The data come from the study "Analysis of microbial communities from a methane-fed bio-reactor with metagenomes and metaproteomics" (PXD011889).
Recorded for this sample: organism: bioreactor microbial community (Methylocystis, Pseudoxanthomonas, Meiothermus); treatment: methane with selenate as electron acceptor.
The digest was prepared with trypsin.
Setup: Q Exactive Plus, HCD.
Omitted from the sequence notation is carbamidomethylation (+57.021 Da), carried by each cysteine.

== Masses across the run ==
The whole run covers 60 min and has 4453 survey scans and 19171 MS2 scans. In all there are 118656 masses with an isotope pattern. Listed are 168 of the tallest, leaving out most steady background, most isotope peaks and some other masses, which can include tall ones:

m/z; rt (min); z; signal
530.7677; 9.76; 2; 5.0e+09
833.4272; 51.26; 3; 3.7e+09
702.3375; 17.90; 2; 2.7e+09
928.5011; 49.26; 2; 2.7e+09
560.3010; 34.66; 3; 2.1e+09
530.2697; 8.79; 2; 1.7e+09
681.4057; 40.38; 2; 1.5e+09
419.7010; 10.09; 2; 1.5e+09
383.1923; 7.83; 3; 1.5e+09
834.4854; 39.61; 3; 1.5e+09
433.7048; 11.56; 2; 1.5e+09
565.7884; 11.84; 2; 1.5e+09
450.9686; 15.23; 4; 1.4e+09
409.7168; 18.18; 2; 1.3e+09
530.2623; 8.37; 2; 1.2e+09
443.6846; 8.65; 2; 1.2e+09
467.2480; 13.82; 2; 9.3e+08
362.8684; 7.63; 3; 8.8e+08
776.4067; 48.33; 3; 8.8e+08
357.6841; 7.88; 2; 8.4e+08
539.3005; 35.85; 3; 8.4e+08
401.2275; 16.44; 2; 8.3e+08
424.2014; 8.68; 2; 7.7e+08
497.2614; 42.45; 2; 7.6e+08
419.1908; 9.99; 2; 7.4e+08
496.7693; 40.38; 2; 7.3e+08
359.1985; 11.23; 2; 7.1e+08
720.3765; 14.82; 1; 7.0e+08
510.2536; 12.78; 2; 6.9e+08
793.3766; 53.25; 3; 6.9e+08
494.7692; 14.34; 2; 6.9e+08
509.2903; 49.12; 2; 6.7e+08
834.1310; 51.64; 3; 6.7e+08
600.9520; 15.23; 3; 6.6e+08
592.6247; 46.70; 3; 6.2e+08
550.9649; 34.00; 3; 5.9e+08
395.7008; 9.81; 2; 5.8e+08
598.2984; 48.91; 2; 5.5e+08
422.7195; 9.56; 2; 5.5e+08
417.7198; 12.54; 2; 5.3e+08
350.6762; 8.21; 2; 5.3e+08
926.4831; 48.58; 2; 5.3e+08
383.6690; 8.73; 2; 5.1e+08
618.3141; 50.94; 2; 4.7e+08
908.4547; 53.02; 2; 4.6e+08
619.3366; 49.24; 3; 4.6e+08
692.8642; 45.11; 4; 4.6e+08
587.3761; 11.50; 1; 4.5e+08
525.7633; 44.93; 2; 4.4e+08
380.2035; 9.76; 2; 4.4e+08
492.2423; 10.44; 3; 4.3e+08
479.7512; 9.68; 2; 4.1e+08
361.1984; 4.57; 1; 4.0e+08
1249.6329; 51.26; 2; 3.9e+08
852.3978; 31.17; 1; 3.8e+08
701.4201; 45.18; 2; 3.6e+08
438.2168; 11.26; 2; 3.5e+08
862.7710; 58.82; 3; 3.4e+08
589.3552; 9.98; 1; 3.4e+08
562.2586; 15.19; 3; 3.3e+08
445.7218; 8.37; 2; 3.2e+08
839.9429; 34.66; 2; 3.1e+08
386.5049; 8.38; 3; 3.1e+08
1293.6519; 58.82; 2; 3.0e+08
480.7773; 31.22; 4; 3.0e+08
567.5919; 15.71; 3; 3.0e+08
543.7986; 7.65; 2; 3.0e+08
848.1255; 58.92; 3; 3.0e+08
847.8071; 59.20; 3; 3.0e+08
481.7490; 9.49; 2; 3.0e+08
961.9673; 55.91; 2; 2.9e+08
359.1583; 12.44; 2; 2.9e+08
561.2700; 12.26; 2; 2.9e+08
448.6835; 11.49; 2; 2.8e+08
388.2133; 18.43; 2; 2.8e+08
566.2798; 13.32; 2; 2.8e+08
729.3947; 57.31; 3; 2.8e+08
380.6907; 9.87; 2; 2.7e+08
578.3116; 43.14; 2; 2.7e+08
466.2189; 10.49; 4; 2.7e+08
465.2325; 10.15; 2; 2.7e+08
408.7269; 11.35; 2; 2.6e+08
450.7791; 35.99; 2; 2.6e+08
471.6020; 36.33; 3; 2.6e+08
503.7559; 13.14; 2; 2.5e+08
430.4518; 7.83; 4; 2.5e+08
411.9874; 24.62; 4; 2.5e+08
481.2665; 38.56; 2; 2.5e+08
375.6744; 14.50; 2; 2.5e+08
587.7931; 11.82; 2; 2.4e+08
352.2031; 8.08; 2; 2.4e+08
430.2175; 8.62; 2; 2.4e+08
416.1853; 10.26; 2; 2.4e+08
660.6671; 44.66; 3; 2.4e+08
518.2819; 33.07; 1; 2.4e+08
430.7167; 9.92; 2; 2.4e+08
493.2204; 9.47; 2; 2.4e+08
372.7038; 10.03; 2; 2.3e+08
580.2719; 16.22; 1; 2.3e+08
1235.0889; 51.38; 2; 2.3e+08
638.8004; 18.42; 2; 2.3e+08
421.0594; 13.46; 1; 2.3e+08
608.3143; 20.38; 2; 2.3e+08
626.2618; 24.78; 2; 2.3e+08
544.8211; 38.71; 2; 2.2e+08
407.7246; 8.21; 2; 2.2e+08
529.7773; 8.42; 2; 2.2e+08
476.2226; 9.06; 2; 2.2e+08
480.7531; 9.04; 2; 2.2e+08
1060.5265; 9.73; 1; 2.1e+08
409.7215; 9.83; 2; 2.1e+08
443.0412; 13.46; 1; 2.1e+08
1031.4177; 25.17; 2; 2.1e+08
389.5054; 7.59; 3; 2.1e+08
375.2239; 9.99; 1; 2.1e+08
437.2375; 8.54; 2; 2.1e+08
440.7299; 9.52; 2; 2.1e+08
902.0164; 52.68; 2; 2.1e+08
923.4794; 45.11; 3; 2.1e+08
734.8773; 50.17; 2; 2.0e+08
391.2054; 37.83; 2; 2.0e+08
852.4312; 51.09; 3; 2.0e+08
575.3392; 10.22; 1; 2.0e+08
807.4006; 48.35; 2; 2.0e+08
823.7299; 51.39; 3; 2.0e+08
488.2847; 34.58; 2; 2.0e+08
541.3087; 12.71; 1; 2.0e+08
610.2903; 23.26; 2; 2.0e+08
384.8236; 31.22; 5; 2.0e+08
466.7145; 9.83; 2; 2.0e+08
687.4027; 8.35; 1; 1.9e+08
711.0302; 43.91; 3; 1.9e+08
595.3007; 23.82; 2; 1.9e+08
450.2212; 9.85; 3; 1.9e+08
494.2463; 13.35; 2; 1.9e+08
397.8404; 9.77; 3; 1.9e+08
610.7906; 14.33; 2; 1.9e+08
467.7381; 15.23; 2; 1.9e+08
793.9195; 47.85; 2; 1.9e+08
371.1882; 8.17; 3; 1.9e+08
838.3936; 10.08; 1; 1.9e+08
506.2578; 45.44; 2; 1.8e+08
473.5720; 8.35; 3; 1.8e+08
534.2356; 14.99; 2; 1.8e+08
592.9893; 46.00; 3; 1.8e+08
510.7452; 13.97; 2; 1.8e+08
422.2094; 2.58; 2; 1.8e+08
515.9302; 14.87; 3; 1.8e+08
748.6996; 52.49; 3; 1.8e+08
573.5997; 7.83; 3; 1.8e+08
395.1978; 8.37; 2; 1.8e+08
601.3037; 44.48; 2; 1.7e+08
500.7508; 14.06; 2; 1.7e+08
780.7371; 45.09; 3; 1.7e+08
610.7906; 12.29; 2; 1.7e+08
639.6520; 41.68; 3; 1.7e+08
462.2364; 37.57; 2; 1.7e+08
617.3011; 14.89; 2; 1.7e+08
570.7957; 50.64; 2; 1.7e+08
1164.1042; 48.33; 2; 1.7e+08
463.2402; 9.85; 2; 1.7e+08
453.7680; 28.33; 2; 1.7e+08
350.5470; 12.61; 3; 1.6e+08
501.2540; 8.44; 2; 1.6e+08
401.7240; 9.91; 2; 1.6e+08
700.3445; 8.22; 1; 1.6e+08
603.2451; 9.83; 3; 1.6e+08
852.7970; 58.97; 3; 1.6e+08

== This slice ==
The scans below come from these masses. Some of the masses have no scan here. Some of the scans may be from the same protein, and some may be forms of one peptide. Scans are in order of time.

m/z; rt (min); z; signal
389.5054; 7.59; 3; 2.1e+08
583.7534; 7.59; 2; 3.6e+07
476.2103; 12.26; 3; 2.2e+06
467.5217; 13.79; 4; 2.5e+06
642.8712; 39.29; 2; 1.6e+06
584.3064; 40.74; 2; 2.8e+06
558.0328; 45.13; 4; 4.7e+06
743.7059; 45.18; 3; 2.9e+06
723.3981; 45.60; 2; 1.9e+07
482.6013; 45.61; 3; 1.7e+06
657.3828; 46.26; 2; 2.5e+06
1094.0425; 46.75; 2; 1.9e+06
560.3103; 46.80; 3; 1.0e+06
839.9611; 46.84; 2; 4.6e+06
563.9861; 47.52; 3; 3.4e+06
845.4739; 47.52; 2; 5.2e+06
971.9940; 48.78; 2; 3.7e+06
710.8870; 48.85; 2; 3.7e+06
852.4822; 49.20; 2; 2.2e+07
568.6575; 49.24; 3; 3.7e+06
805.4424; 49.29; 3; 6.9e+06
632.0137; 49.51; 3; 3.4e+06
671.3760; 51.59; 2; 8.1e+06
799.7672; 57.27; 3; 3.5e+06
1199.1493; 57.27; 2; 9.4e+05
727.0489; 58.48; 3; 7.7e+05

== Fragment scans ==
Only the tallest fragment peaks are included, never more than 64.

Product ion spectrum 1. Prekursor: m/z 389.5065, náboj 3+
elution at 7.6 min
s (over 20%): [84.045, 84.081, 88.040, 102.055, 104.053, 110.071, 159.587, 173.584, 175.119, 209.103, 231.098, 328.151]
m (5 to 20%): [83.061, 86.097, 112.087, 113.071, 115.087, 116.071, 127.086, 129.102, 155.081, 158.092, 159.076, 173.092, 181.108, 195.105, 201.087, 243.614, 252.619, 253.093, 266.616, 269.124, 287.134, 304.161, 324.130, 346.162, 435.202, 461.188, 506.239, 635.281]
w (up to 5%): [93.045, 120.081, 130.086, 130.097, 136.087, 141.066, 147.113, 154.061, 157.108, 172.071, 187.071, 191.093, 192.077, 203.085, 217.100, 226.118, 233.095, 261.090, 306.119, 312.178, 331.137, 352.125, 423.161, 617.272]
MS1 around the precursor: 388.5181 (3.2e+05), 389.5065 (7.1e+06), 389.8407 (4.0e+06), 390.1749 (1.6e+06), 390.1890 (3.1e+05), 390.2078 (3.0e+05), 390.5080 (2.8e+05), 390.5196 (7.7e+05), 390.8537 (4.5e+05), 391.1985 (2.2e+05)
Peptide call: HAHDAEAMER
Certainty: secure, 99%
Fragment ions: 175.119 y1 +R | 304.161 y2 +E | 435.202 y3 +M | 506.239 y4 +A | 635.281 y5 +E | 209.103 b2 +HA | 346.162 b3 +H | 173.584 b3^2+ | 461.188 b4 +D | 231.098 b4^2+ | 266.616 b5^2+ +A | 331.137 b6^2+ +E | 157.108 y1-H2O | 158.092 y1-NH3 | 287.134 y2-NH3 | 617.272 y5-H2O | 191.093 b2-H2O | 328.151 b3-H2O | 181.108 a2 | 159.076 internal DA-CO | 173.092 internal AE-CO | 187.071 internal DA | 201.087 internal AE | 203.085 internal AM | 233.095 internal ME-CO | 253.093 internal HD | 261.090 internal ME | 324.130 internal AHD | 84.045 E-H2O immonium | 88.040 D immonium | 102.055 E immonium | 104.053 M immonium | 110.071 H immonium | 112.087 R-NH3 immonium

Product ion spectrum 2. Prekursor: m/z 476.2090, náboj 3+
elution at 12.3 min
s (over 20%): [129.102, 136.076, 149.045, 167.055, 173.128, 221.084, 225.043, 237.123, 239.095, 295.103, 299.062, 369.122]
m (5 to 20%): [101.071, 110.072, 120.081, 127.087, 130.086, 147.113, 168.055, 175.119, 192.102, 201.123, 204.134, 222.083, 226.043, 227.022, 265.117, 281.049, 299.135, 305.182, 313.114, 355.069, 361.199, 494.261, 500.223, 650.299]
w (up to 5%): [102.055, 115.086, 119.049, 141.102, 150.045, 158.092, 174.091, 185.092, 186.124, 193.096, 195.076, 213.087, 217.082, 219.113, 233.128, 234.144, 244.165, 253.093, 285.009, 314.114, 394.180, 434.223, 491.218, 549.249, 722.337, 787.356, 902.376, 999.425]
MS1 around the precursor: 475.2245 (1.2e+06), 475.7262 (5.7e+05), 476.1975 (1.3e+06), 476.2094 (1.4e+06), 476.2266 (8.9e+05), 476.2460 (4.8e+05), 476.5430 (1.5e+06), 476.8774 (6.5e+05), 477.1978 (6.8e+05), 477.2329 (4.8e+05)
Peptide call: TYYPDHTDETGK
Certainty: secure, 99%
Fragment ions: 147.113 y1 +K | 204.134 y2 +G | 305.182 y3 +T | 434.223 y4 +E | 549.249 y5 +D | 650.299 y6 +T | 787.356 y7 +H | 394.180 y7^2+ | 902.376 y8 +D | 999.425 y9 +P | 500.223 y9^2+ | 265.117 b2 +TY | 129.102 y1-H2O | 130.086 y1-NH3 | 186.124 y2-H2O | 491.218 y9-H2O^2+ | 237.123 a2 | 102.055 E immonium | 110.072 H immonium | 136.076 Y immonium

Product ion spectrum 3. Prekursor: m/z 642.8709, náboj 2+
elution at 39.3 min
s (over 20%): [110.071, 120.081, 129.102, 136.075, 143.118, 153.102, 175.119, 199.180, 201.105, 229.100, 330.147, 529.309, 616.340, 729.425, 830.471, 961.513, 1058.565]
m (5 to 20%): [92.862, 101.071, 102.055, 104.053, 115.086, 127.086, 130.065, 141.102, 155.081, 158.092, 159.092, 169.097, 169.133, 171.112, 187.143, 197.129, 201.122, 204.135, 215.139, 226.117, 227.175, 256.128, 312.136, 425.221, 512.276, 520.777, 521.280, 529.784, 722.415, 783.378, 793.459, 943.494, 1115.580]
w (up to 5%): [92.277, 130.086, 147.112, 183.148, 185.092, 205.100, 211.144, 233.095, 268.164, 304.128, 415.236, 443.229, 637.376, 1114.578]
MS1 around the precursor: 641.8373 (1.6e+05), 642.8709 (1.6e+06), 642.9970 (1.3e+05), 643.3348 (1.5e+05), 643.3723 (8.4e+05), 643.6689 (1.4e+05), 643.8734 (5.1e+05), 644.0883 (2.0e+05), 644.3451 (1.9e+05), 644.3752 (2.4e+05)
Peptide call: LLPMTLSPASVR
Certainty: secure, 99%
Fragment ions: 175.119 y1 +R | 529.309 y5 | 616.340 y6 +S | 729.425 y7 +L | 830.471 y8 +T | 961.513 y9 +M | 1058.565 y10 +P | 529.784 y10^2+ | 227.175 b2 +LL | 158.092 y1-NH3 | 943.494 y9-H2O | 520.777 y10-H2O^2+ | 199.180 a2 | 256.128 internal SPA | 312.136 internal PMT-H2O | 330.147 internal PMT | 443.229 internal LPMT | 104.053 M immonium

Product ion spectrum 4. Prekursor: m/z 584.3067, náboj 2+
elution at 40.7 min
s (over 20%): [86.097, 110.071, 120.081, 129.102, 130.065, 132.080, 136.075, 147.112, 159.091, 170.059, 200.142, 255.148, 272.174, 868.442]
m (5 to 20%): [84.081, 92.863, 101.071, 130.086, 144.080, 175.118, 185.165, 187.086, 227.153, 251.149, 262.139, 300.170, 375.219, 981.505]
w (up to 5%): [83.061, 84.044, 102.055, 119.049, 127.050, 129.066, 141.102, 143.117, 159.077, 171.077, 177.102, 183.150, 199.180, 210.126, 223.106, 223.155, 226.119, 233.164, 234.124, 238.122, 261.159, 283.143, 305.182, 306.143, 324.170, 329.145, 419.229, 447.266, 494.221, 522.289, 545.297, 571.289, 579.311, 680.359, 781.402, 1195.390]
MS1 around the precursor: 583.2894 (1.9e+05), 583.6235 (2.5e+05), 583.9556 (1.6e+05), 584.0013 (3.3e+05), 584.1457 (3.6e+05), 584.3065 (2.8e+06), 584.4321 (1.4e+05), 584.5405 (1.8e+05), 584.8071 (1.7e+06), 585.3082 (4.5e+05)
Peptide call: WLSTTGFLDK
Certainty: secure, 99%
Fragment ions: 147.112 y1 +K | 262.139 y2 +D | 375.219 y3 +L | 522.289 y4 +F | 579.311 y5 +G | 680.359 y6 +T | 781.402 y7 +T | 868.442 y8 +S | 300.170 b2 +WL | 129.102 y1-H2O | 130.086 y1-NH3 | 571.289 b5-H2O | 272.174 a2 | 159.077 internal TG | 233.164 internal FL-CO | 261.159 internal FL | 306.143 internal TGF | 419.229 internal TGFL | 84.081 K-NH3 immonium | 86.097 L/I immonium | 120.081 F immonium | 159.091 W immonium

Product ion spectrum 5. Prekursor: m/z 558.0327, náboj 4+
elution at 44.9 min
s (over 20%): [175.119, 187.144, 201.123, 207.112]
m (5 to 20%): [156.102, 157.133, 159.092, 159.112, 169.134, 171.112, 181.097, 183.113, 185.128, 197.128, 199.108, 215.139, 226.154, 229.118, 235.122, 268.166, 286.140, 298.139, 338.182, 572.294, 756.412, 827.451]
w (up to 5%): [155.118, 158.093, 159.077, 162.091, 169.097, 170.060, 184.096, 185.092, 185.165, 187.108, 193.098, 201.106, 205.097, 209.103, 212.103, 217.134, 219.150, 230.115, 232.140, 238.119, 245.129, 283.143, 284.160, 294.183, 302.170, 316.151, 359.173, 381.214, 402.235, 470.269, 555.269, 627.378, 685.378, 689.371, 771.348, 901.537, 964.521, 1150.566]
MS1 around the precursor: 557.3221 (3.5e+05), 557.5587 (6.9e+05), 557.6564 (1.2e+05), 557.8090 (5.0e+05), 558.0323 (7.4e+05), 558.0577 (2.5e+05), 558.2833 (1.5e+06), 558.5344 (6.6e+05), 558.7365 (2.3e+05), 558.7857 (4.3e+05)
Peptide call: DISFPTISAFGEHAAIPHYR
Certainty: secure, 99%
Fragment ions: 175.119 y1 +R | 338.182 y2 +Y | 572.294 y4 +PH | 685.378 y5 +I | 756.412 y6 +A | 827.451 y7 +A | 964.521 y8 +H | 1150.566 y10 +GE | 229.118 b2 +DI | 316.151 b3 +S | 158.093 y1-NH3 | 555.269 y4-NH3 | 298.139 b3-H2O | 201.123 a2 | 157.133 internal AI-CO | 159.077 internal SA | 171.112 internal PT-CO | 181.097 internal PT-H2O | 185.128 internal AI | 187.144 internal TI-CO | 197.128 internal TI-H2O | 199.108 internal PT | 205.097 internal FG | 209.103 internal HA | 215.139 internal TI | 217.134 internal FP-CO | 245.129 internal FP | 284.160 internal TIS-H2O | 302.170 internal TIS

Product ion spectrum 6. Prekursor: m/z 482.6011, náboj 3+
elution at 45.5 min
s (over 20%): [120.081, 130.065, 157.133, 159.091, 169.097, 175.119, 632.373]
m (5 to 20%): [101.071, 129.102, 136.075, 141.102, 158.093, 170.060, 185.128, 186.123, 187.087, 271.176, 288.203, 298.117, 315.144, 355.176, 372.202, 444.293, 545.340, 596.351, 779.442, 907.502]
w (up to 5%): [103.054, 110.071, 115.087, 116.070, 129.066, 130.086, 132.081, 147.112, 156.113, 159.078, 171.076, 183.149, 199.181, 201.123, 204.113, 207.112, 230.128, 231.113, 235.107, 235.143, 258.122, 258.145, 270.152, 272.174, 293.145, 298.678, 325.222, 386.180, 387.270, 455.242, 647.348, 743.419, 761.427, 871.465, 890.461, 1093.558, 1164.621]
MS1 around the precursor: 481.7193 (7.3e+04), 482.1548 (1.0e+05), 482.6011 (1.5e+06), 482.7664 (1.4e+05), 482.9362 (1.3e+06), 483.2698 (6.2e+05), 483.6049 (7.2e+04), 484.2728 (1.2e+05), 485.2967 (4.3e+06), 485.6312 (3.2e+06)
Peptide call: LAPAWQFSTGVLR
Certainty: secure, 99%
Fragment ions: 175.119 y1 +R | 288.203 y2 +L | 387.270 y3 +V | 444.293 y4 +G | 545.340 y5 +T | 632.373 y6 +S | 779.442 y7 +F | 907.502 y8 +Q | 1164.621 y10 +AW | 185.128 b2 +LA | 158.093 y1-NH3 | 271.176 y2-NH3 | 761.427 y7-H2O | 157.133 a2 | 141.102 internal AP-CO | 159.078 internal TG | 169.097 internal AP | 207.112 internal FS-CO | 230.128 internal AW-CO | 235.107 internal FS | 258.122 internal AW | 258.145 internal TGV | 315.144 internal WQ | 355.176 internal PAW | 386.180 internal AWQ | 101.071 Q immonium | 120.081 F immonium | 159.091 W immonium

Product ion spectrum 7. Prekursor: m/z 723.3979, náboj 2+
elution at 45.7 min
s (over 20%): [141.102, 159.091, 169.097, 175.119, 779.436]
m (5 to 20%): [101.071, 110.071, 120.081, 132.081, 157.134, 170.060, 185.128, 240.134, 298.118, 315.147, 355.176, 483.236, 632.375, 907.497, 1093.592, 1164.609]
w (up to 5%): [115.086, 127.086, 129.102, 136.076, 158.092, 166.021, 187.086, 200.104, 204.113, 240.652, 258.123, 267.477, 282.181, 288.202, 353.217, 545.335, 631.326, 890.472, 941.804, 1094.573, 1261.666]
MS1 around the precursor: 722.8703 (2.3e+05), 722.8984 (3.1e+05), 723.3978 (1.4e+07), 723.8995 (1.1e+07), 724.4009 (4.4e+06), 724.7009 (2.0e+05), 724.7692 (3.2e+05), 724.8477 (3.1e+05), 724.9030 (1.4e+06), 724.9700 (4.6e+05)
The same neutral mass as scan 6, at another charge and at about the same time. Recurring here: scan 6's b2, y1, y2, y5, y6, y7, y8 and y10.
Peptide call: LAPAWQFSTGVLR
Certainty: secure, 99%
Fragment ions: 175.119 y1 +R | 288.202 y2 +L | 545.335 y5 +TGV | 632.375 y6 +S | 779.436 y7 +F | 907.497 y8 +Q | 1164.609 y10 +AW | 1261.666 y11 +P | 185.128 b2 +LA | 282.181 b3 +P | 353.217 b4 +A | 158.092 y1-NH3 | 890.472 y8-NH3 | 157.134 a2 | 141.102 internal AP-CO | 169.097 internal AP | 240.134 internal APA | 258.123 internal AW | 315.147 internal WQ | 355.176 internal PAW | 483.236 internal PAWQ | 101.071 Q immonium | 120.081 F immonium | 159.091 W immonium

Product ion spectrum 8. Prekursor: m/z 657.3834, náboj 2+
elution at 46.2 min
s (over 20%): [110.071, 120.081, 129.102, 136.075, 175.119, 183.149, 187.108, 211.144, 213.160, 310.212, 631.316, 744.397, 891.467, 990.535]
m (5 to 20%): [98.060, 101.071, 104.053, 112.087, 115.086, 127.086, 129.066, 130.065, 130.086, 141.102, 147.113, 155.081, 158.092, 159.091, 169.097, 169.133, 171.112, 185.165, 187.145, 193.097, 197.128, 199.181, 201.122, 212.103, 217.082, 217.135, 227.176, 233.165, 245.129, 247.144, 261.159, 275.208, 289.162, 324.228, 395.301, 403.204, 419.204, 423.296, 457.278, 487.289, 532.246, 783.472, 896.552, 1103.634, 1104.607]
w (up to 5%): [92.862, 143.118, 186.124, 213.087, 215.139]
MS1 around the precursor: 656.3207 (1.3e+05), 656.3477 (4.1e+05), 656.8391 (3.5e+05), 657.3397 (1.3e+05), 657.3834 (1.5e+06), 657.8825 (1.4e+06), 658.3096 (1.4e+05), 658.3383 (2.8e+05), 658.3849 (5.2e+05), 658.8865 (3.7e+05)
Peptide call: none found

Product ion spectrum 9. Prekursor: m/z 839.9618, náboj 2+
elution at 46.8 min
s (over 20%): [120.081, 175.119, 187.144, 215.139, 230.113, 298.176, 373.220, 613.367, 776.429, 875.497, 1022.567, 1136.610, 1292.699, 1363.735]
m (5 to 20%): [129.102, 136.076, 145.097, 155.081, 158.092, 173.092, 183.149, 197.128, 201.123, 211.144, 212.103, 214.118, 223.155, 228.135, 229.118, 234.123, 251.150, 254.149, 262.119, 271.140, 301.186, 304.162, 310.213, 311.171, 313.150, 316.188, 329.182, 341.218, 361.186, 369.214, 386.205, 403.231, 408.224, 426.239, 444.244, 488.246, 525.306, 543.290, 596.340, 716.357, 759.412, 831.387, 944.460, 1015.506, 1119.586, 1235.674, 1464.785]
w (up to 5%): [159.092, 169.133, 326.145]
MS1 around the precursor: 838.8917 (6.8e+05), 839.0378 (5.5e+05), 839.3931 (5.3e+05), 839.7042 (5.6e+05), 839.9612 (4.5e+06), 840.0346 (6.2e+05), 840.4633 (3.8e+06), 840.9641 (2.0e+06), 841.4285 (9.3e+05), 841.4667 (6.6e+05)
Peptide call: TLTAGVNFVYPIVER
Certainty: secure, 99%
Fragment ions: 175.119 y1 +R | 304.162 y2 +E | 403.231 y3 +V | 613.367 y5 +PI | 776.429 y6 +Y | 875.497 y7 +V | 1022.567 y8 +F | 1136.610 y9 +N | 1235.674 y10 +V | 1292.699 y11 +G | 1363.735 y12 +A | 1464.785 y13 +T | 215.139 b2 +TL | 316.188 b3 +T | 444.244 b5 +AG | 158.092 y1-NH3 | 386.205 y3-NH3 | 596.340 y5-NH3 | 1119.586 y9-NH3 | 197.128 b2-H2O | 298.176 b3-H2O | 369.214 b4-H2O | 426.239 b5-H2O | 525.306 b6-H2O | 187.144 a2 | 145.097 internal TA-CO | 155.081 internal TA-H2O | 173.092 internal TA | 183.149 internal PI-CO | 201.123 internal VE-CO | 211.144 internal PI | 212.103 internal TAG-H2O | 214.118 internal VN | 228.135 internal AGV | 229.118 internal VE | 230.113 internal TAG | 234.123 internal NF-CO | 262.119 internal NF | 271.140 internal GVN | 310.213 internal PIV | 329.182 internal TAGV | 361.186 internal VNF | 120.081 F immonium | 136.076 Y immonium

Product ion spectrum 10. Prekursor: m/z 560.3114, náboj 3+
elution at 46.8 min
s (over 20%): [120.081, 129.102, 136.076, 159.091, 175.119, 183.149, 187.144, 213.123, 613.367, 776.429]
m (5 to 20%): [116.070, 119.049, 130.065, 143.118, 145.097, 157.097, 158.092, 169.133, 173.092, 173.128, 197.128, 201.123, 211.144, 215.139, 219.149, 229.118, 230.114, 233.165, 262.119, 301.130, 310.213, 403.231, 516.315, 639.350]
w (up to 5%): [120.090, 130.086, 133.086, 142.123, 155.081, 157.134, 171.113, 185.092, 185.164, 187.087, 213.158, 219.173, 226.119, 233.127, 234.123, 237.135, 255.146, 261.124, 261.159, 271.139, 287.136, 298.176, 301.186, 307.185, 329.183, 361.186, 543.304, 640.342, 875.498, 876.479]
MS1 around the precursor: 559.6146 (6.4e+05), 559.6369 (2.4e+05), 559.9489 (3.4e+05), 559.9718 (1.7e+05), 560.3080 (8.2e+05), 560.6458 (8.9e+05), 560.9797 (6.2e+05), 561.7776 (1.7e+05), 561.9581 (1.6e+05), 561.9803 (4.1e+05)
Same neutral mass as scan 9, in a different charge state and at about the same time. Recurring here: that scan's b2, y1, y3, y5, y6 and y7.
Peptide call: TLTAGVNFVYPIVER
Certainty: secure, 99%
Fragment ions: 175.119 y1 +R | 403.231 y3 +VE | 516.315 y4 +I | 613.367 y5 +P | 307.185 y5^2+ | 776.429 y6 +Y | 875.498 y7 +V | 215.139 b2 +TL | 158.092 y1-NH3 | 287.136 y2-NH3 | 197.128 b2-H2O | 298.176 b3-H2O | 639.350 b7-H2O | 187.144 a2 | 129.102 internal GV-CO | 145.097 internal TA-CO | 155.081 internal TA-H2O | 157.097 internal GV | 173.092 internal TA | 183.149 internal PI-CO | 185.164 internal IV-CO | 201.123 internal VE-CO | 211.144 internal PI | 213.158 internal IV | 229.118 internal VE | 230.114 internal TAG | 233.127 internal YP-CO | 234.123 internal NF-CO | 261.124 internal YP | 262.119 internal NF | 271.139 internal GVN | 310.213 internal PIV | 329.183 internal TAGV | 361.186 internal VNF | 120.081 F immonium | 136.076 Y immonium

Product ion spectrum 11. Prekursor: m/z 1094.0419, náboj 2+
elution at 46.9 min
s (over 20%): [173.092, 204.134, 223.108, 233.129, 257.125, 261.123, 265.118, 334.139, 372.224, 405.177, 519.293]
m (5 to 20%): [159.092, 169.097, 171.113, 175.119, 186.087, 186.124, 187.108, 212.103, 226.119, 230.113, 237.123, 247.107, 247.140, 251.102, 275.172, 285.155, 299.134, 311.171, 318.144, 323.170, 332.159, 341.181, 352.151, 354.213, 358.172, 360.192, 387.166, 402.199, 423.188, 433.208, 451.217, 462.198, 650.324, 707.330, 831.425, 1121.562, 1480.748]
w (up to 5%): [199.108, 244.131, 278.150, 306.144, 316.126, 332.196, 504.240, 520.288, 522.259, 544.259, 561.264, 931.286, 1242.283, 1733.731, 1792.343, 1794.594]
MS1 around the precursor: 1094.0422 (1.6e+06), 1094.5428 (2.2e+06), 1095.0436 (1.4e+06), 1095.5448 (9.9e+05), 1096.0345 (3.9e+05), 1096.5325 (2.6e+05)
Peptide call: VSYTAGQPYVGATLEMFPAGK
Certainty: secure, 99%
Fragment ions: 204.134 y2 +GK | 275.172 y3 +A | 372.224 y4 +P | 519.293 y5 +F | 650.324 y6 +M | 1121.562 y11 | 1480.748 y14 +PYV | 187.108 b2 +VS | 451.217 b4 +YT | 522.259 b5 +A | 707.330 b7 +GQ | 186.124 y2-H2O | 354.213 y4-H2O | 169.097 b2-H2O | 332.159 b3-H2O | 433.208 b4-H2O | 504.240 b5-H2O | 561.264 b6-H2O | 212.103 internal TAG-H2O | 226.119 internal PAG | 230.113 internal TAG | 257.125 internal AGQ | 334.139 internal SYT-H2O | 352.151 internal SYT | 358.172 internal TAGQ | 360.192 internal PYV | 423.188 internal SYTA

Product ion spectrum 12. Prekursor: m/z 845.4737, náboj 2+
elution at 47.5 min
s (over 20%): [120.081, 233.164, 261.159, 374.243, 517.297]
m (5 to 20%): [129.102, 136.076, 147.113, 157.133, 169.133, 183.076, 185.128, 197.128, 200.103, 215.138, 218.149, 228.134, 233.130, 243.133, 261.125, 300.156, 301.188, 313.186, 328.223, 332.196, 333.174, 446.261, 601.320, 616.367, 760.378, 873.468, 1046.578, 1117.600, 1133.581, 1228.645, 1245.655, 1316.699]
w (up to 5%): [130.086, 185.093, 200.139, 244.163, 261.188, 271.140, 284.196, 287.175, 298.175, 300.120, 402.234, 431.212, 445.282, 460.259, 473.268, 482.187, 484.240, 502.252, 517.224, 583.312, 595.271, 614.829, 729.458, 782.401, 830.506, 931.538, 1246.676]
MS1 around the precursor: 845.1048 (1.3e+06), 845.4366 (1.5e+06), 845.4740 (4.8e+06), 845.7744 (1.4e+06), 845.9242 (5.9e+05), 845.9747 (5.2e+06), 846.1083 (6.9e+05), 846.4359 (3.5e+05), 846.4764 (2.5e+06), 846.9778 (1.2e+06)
Peptide call: IFLAQADTTLVALDAK
Certainty: secure, 99%
Fragment ions: 147.113 y1 +K | 218.149 y2 +A | 333.174 y3 +D | 446.261 y4 +L | 517.297 y5 +A | 616.367 y6 +V | 729.458 y7 +L | 830.506 y8 +T | 931.538 y9 +T | 1046.578 y10 +D | 1117.600 y11 +A | 1245.655 y12 +Q | 1316.699 y13 +A | 261.159 b2 +IF | 374.243 b3 +L | 445.282 b4 +A | 129.102 y1-H2O | 130.086 y1-NH3 | 200.139 y2-H2O | 1228.645 y12-NH3 | 614.829 y12-NH3^2+ | 233.164 a2 | 157.133 internal LA-CO | 185.128 internal LA | 197.128 internal TL-H2O | 200.103 internal AQ | 215.138 internal TL | 271.140 internal AQA | 284.196 internal LVA | 300.156 internal ALD | 313.186 internal LAQ | 332.196 internal FLA | 431.212 internal DTTL | 120.081 F immonium

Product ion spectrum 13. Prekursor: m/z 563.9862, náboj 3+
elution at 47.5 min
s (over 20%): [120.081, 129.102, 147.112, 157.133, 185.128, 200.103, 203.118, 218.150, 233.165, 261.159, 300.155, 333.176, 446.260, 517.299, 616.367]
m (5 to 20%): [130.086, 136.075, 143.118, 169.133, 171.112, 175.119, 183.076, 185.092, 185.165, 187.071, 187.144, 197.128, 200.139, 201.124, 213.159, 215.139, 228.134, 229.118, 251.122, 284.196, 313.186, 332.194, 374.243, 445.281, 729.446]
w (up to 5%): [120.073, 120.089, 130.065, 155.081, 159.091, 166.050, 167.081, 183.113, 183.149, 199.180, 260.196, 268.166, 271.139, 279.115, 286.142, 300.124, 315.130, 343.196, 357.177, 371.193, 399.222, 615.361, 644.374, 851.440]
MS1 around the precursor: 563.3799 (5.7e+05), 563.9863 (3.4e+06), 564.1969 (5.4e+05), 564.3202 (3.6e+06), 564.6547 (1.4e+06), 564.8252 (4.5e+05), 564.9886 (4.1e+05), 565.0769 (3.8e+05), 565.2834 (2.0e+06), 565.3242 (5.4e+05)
Same neutral mass as scan 12, in a different charge state and at about the same time. The peaks in common include that scan's b4, y1, y2, y3, y4, y5, y6 and y7.
Peptide call: IFLAQADTTLVALDAK
Certainty: secure, 99%
Fragment ions: 147.112 y1 +K | 218.150 y2 +A | 333.176 y3 +D | 446.260 y4 +L | 517.299 y5 +A | 616.367 y6 +V | 729.446 y7 +L | 261.159 b2 +IF | 374.243 b3 +L | 445.281 b4 +A | 644.374 b6 +QA | 129.102 y1-H2O | 130.086 y1-NH3 | 200.139 y2-H2O | 201.124 y2-NH3 | 233.165 a2 | 143.118 internal VA-CO | 157.133 internal LA-CO | 171.112 internal VA | 185.128 internal LA | 185.165 internal LV-CO | 187.071 internal AD | 187.144 internal TL-CO | 197.128 internal TL-H2O | 200.103 internal AQ | 213.159 internal LV | 215.139 internal TL | 229.118 internal LD | 271.139 internal AQA | 284.196 internal LVA | 300.155 internal ALD | 313.186 internal LAQ | 315.130 internal QAD | 332.194 internal FLA | 371.193 internal ALDA | 399.222 internal VALD | 120.081 F immonium

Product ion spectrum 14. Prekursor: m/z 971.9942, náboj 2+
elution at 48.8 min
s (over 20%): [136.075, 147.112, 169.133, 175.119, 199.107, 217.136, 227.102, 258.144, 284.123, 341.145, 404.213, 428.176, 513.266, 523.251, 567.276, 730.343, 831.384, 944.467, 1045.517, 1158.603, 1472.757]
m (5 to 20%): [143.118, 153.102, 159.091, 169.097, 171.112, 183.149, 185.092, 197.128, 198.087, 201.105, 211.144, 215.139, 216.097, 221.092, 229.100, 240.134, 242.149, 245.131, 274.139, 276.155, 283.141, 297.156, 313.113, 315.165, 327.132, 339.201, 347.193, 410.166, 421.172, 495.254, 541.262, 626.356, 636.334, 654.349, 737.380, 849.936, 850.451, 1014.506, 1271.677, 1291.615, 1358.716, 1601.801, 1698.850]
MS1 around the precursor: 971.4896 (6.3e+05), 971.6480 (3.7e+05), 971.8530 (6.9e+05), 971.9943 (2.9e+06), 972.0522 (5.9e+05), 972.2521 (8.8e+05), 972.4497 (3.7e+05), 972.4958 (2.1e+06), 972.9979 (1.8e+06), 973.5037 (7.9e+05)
Peptide call: not identified

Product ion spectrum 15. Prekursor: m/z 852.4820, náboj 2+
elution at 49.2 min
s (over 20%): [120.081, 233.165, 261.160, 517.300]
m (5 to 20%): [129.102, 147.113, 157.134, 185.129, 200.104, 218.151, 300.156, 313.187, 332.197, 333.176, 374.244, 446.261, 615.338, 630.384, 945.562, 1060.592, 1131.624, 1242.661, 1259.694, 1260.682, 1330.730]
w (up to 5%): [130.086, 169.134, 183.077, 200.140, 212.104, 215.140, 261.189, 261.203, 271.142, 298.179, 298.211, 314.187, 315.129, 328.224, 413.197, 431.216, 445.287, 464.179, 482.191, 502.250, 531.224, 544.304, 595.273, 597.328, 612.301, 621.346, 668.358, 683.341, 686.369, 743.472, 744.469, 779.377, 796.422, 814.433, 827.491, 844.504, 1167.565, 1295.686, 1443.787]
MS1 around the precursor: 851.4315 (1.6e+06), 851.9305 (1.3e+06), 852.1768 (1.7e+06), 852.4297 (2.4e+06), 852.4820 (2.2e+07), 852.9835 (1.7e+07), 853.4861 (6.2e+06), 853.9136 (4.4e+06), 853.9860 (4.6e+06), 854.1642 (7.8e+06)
Peptide call: IFLAQADTTLIALDAK
Certainty: secure, 99%
Fragment ions: 147.113 y1 +K | 218.151 y2 +A | 333.176 y3 +D | 446.261 y4 +L | 517.300 y5 +A | 630.384 y6 +I | 743.472 y7 +L | 945.562 y9 +TT | 1060.592 y10 +D | 1131.624 y11 +A | 1259.694 y12 +Q | 1330.730 y13 +A | 261.160 b2 +IF | 374.244 b3 +L | 445.287 b4 +A | 129.102 y1-H2O | 130.086 y1-NH3 | 200.140 y2-H2O | 827.491 y8-NH3 | 1242.661 y12-NH3 | 621.346 y12-H2O^2+ | 233.165 a2 | 157.134 internal LA-CO | 185.129 internal LA | 200.104 internal AQ | 215.140 internal TL | 271.142 internal AQA | 298.211 internal LIA | 300.156 internal ALD | 313.187 internal LAQ | 315.129 internal QAD | 328.224 internal TLI | 332.197 internal FLA | 431.216 internal DTTL | 120.081 F immonium

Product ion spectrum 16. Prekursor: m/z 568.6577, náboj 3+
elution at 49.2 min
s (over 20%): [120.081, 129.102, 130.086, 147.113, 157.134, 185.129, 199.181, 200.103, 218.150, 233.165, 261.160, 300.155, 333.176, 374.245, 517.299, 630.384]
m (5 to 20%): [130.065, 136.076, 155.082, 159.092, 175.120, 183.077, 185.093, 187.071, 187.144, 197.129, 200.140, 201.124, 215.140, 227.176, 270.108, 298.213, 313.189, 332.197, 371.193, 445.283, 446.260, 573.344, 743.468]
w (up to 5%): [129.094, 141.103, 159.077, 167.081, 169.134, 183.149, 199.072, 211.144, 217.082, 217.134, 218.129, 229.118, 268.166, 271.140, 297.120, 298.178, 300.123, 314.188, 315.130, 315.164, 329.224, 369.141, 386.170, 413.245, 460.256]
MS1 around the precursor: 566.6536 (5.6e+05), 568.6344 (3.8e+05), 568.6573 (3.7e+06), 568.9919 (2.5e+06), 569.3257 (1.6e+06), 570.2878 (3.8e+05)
The same neutral mass as scan 15, in a different charge state and at about the same time. Recurring here: that scan's b4, y1, y2, y3, y4, y5, y6 and y7.
Peptide call: IFLAQADTTLIALDAK
Certainty: secure, 99%
Fragment ions: 147.113 y1 +K | 218.150 y2 +A | 333.176 y3 +D | 446.260 y4 +L | 517.299 y5 +A | 630.384 y6 +I | 743.468 y7 +L | 261.160 b2 +IF | 374.245 b3 +L | 445.283 b4 +A | 573.344 b5 +Q | 129.102 y1-H2O | 130.086 y1-NH3 | 200.140 y2-H2O | 201.124 y2-NH3 | 315.164 y3-H2O | 233.165 a2 | 157.134 internal LA-CO | 159.077 internal AD-CO | 185.129 internal LA | 187.071 internal AD | 187.144 internal TL-CO | 197.129 internal TL-H2O | 199.072 internal DT-H2O | 199.181 internal LI-CO | 200.103 internal AQ | 215.140 internal TL | 217.082 internal DT | 227.176 internal LI | 229.118 internal LD | 271.140 internal AQA | 298.213 internal LIA | 300.155 internal ALD | 313.189 internal LAQ | 315.130 internal QAD | 332.197 internal FLA | 371.193 internal ALDA | 386.170 internal AQAD | 460.256 internal FLAQ | 120.081 F immonium

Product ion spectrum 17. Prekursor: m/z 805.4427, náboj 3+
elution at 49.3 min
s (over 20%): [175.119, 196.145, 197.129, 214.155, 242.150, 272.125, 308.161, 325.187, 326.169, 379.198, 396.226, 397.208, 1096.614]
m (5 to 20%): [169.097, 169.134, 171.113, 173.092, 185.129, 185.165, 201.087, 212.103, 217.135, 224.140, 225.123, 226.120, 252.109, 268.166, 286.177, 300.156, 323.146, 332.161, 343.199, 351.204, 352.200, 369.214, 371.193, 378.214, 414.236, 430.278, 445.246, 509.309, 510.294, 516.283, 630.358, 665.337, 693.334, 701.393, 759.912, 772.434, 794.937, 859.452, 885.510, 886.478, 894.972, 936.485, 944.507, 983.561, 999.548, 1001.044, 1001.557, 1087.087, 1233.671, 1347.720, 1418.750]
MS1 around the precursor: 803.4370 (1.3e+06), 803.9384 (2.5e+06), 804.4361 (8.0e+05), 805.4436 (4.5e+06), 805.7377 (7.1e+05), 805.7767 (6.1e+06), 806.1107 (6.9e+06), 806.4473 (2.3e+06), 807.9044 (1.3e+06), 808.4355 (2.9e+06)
Peptide call: QIAALVAEAVTNHPNIAAAEAALR
Certainty: probable, 90%
Fragment ions: 175.119 y1 +R | 430.278 y4 +AAL | 630.358 y6 +AE | 701.393 y7 +A | 351.204 y7^2+ | 772.434 y8 +A | 885.510 y9 +I | 999.548 y10 +N | 1096.614 y11 +P | 1233.671 y12 +H | 1347.720 y13 +N | 1087.087 y22^2+ | 242.150 b2 +QI | 224.140 b2-H2O | 225.123 b2-NH3 | 214.155 a2 | 272.125 internal AEA | 300.156 internal VAE | 325.187 internal PNI | 371.193 internal VAEA | 396.226 internal PNIA

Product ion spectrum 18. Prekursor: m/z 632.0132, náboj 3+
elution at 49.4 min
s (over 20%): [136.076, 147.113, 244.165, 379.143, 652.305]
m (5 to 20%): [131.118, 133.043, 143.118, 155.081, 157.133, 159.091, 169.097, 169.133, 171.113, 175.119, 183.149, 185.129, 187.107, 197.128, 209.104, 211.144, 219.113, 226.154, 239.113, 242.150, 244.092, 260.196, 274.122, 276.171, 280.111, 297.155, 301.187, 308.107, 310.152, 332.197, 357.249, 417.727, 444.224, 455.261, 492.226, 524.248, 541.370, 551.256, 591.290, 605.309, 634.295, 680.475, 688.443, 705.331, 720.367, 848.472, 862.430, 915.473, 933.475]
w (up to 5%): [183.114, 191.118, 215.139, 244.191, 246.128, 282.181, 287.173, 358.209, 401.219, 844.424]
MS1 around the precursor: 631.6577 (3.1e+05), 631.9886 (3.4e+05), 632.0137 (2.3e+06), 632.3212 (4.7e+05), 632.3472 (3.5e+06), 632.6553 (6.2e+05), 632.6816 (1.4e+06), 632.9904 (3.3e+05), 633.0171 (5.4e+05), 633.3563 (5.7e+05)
Peptide call: GADVAHTPIALCFALLPK
Certainty: secure, 99%
Fragment ions: 147.113 y1 +K | 244.165 y2 +P | 357.249 y3 +L | 541.370 y5 +AL | 688.443 y6 +F | 848.472 y7 +C | 244.092 b3 +GAD | 551.256 b6 +VAH | 652.305 b7 +T | 933.475 b10 +PIA | 226.154 y2-H2O | 634.295 b7-H2O | 844.424 b9-H2O | 915.473 b10-H2O | 282.181 internal PIA | 310.152 internal AHT | 332.197 internal FAL | 379.143 internal CFA | 492.226 internal ALCF | 133.043 C(cam) immonium

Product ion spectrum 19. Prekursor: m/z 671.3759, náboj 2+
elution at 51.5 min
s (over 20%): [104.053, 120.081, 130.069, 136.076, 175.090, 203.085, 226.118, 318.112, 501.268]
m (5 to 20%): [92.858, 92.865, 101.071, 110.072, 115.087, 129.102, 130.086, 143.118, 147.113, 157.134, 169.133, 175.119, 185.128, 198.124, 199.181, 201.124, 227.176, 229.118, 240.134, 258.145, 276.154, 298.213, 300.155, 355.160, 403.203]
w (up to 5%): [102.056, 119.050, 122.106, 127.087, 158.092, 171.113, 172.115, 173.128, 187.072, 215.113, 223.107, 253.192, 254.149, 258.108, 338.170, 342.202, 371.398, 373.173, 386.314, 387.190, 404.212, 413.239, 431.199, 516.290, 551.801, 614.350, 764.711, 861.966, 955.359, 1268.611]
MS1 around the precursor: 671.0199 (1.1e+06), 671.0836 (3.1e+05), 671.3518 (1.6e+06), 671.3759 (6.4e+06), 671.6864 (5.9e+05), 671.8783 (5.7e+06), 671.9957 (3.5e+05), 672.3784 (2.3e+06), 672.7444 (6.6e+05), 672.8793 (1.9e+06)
Peptide call: MADLLALLPQEK
Certainty: secure, 99%
Fragment ions: 147.113 y1 +K | 276.154 y2 +E | 404.212 y3 +Q | 501.268 y4 +P | 614.350 y5 +L | 203.085 b2 +MA | 318.112 b3 +D | 431.199 b4 +L | 129.102 y1-H2O | 130.086 y1-NH3 | 258.145 y2-H2O | 387.190 y3-NH3 | 175.090 a2 | 403.203 a4 | 157.134 internal LA-CO | 185.128 internal LA | 187.072 internal AD | 198.124 internal PQ-CO | 199.181 internal LL-CO | 201.124 internal DL-CO | 226.118 internal PQ | 227.176 internal LL | 229.118 internal DL | 258.108 internal QE | 298.213 internal LLA | 300.155 internal ADL | 342.202 internal DLL | 355.160 internal PQE | 413.239 internal ADLL | 101.071 Q immonium | 102.056 E immonium | 104.053 M immonium

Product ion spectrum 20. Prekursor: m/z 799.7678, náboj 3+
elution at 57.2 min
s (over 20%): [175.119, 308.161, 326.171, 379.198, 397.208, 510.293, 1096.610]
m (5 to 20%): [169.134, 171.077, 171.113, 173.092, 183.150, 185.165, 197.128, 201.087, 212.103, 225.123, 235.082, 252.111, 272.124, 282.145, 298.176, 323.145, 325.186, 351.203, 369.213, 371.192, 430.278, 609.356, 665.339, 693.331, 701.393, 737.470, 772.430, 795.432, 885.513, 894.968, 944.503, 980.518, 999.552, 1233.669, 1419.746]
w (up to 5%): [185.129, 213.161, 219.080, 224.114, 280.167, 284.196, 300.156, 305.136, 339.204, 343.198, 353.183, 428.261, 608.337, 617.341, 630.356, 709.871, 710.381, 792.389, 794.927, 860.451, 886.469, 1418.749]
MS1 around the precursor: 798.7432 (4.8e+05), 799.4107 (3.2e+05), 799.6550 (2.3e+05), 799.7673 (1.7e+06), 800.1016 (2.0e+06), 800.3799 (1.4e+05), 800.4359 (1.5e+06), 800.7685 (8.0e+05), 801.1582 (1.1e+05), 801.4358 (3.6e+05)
Relative to scan 17, the neutral mass is about 17.02 Da lighter. Shared peaks include that scan's y6, y7, y7^2+, y8, y9, y10, y11 and y12. Shifted by that mass: scan 17's b2 to 225.123.
Peptide call: [-17.0265]-QIAALVAEAVTNHPNIAAAEAALR
Certainty: probable, 90%
Fragment ions: 175.119 y1 +R | 430.278 y4 +AAL | 630.356 y6 +AE | 701.393 y7 +A | 351.203 y7^2+ | 772.430 y8 +A | 885.513 y9 +I | 999.552 y10 +N | 1096.610 y11 +P | 1233.669 y12 +H | 617.341 y12^2+ | 225.123 b2 +[-17.0265]-QI | 608.337 y12-H2O^2+ | 197.128 a2 | 272.124 internal AEA | 282.145 internal VAE-H2O | 284.196 internal ALV | 300.156 internal VAE | 325.186 internal PNI | 371.192 internal VAEA

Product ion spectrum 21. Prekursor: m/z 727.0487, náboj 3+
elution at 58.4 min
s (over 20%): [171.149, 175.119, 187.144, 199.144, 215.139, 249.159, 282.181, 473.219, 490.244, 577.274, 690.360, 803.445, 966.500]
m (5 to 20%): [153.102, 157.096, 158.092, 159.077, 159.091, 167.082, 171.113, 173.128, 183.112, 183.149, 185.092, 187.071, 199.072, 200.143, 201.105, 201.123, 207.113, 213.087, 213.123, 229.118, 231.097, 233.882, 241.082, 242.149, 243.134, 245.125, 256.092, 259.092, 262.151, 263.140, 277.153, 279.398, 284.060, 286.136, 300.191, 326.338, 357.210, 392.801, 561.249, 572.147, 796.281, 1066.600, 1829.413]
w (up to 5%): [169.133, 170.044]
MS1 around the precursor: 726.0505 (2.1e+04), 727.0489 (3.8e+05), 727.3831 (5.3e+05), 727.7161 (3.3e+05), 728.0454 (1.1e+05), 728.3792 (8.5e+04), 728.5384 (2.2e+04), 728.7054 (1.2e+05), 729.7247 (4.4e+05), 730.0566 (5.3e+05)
Peptide call: VVTIEEVGESAVYLLSPMSR
Certainty: probable, 90%
Fragment ions: 175.119 y1 +R | 262.151 y2 +S | 490.244 y4 +PM | 577.274 y5 +S | 690.360 y6 +L | 803.445 y7 +L | 966.500 y8 +Y | 199.144 b2 +VV | 300.191 b3 +T | 158.092 y1-NH3 | 245.125 y2-NH3 | 473.219 y4-NH3 | 282.181 b3-H2O | 171.149 a2 | 157.096 internal VG | 159.077 internal SA | 167.082 internal SP-H2O | 171.113 internal AV | 173.128 internal VT-CO | 183.112 internal VT-H2O | 185.092 internal SP | 187.071 internal GE | 187.144 internal TI-CO | 201.123 internal VT | 215.139 internal TI | 229.118 internal EV | 231.097 internal EE-CO | 241.082 internal EE-H2O | 243.134 internal IE | 249.159 internal YL-CO | 259.092 internal EE | 263.140 internal VY | 277.153 internal YL

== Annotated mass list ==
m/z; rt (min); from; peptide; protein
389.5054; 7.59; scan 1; HAHDAEAMER; Copper chaperone PCu(A)C (A0A9W6GU33)
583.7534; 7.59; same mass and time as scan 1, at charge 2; HAHDAEAMER; Copper chaperone PCu(A)C (A0A9W6GU33)
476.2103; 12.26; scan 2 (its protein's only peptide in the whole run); TYYPDHTDETGK; Ubiquinol-cytochrome c reductase (A0A9W6GW30) (rests on one peptide)
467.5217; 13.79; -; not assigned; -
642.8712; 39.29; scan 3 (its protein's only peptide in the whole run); LLPMTLSPASVR; hrcA (rests on one peptide)
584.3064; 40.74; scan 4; WLSTTGFLDK; icd
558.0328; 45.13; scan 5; DISFPTISAFGEHAAIPHYR; Aminopeptidase (A0A9W6GRV4)
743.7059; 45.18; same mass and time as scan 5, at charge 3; DISFPTISAFGEHAAIPHYR; Aminopeptidase (A0A9W6GRV4)
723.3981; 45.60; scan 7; LAPAWQFSTGVLR; PQQ-dependent dehydrogenase, methanol/ethanol family (A0ABX6EIM0)
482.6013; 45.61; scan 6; LAPAWQFSTGVLR; PQQ-dependent dehydrogenase, methanol/ethanol family (A0ABX6EIM0)
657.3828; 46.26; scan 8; not assigned; -
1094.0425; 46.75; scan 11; VSYTAGQPYVGATLEMFPAGK; PQQ-dependent dehydrogenase, methanol/ethanol family (A0ABX6EIM0)
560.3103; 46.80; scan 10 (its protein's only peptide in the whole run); TLTAGVNFVYPIVER; Paraslipin (A0A9W6GQY6) (rests on one peptide)
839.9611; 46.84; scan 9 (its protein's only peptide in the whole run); TLTAGVNFVYPIVER; Paraslipin (A0A9W6GQY6) (rests on one peptide)
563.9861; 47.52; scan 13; IFLAQADTTLVALDAK; PQQ-dependent dehydrogenase, methanol/ethanol family (A0ABX6EIM0)
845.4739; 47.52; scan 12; IFLAQADTTLVALDAK; PQQ-dependent dehydrogenase, methanol/ethanol family (A0ABX6EIM0)
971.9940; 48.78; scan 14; not assigned; -
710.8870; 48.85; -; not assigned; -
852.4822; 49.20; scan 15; IFLAQADTTLIALDAK; a variant or close relative of PQQ-dependent dehydrogenase, methanol/ethanol family (A0ABX6EIM0)
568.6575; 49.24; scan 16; IFLAQADTTLIALDAK; a variant or close relative of PQQ-dependent dehydrogenase, methanol/ethanol family (A0ABX6EIM0)
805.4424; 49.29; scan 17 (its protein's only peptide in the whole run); QIAALVAEAVTNHPNIAAAEAALR; Efflux transporter outer membrane subunit (A0A3G8M8G9) (rests on one peptide)
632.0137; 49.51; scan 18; GADVAHTPIALCFALLPK; Aminopeptidase (A0A9W6GRV4)
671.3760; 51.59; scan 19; MADLLALLPQEK; Enoyl-[acyl-carrier-protein] reductase [NADH] (A0A9W6LQZ6)
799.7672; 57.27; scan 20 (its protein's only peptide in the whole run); [-17.0265]-QIAALVAEAVTNHPNIAAAEAALR; Efflux transporter outer membrane subunit (A0A3G8M8G9) (rests on one peptide)
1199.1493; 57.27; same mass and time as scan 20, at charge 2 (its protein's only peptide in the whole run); [-17.0265]-QIAALVAEAVTNHPNIAAAEAALR; Efflux transporter outer membrane subunit (A0A3G8M8G9) (rests on one peptide)
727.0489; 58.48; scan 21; VVTIEEVGESAVYLLSPMSR; Enoyl-[acyl-carrier-protein] reductase [NADH] (A0A9W6LQZ6)

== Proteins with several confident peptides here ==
- Scans 5 and 18: 2 peptides of Aminopeptidase (LMG27198_09390, A0A9W6GRV4, Methylocystis echinoides). These scans cover residues 216-233 and 372-391 of its 604 residues.
- Scans 6, 7, 11, 12, 13, 15 and 16: 4 peptides of PQQ-dependent dehydrogenase, methanol/ethanol family (F7D13_10890, A0ABX6EIM0, Methylocystis rosea) or of its close relatives.
- Scans 19 and 21: 2 peptides of Enoyl-[acyl-carrier-protein] reductase [NADH] (fabI_2, A0A9W6LQZ6, Methylocystis echinoides). These scans cover residues 229-248 and 275-286 of its 286 residues.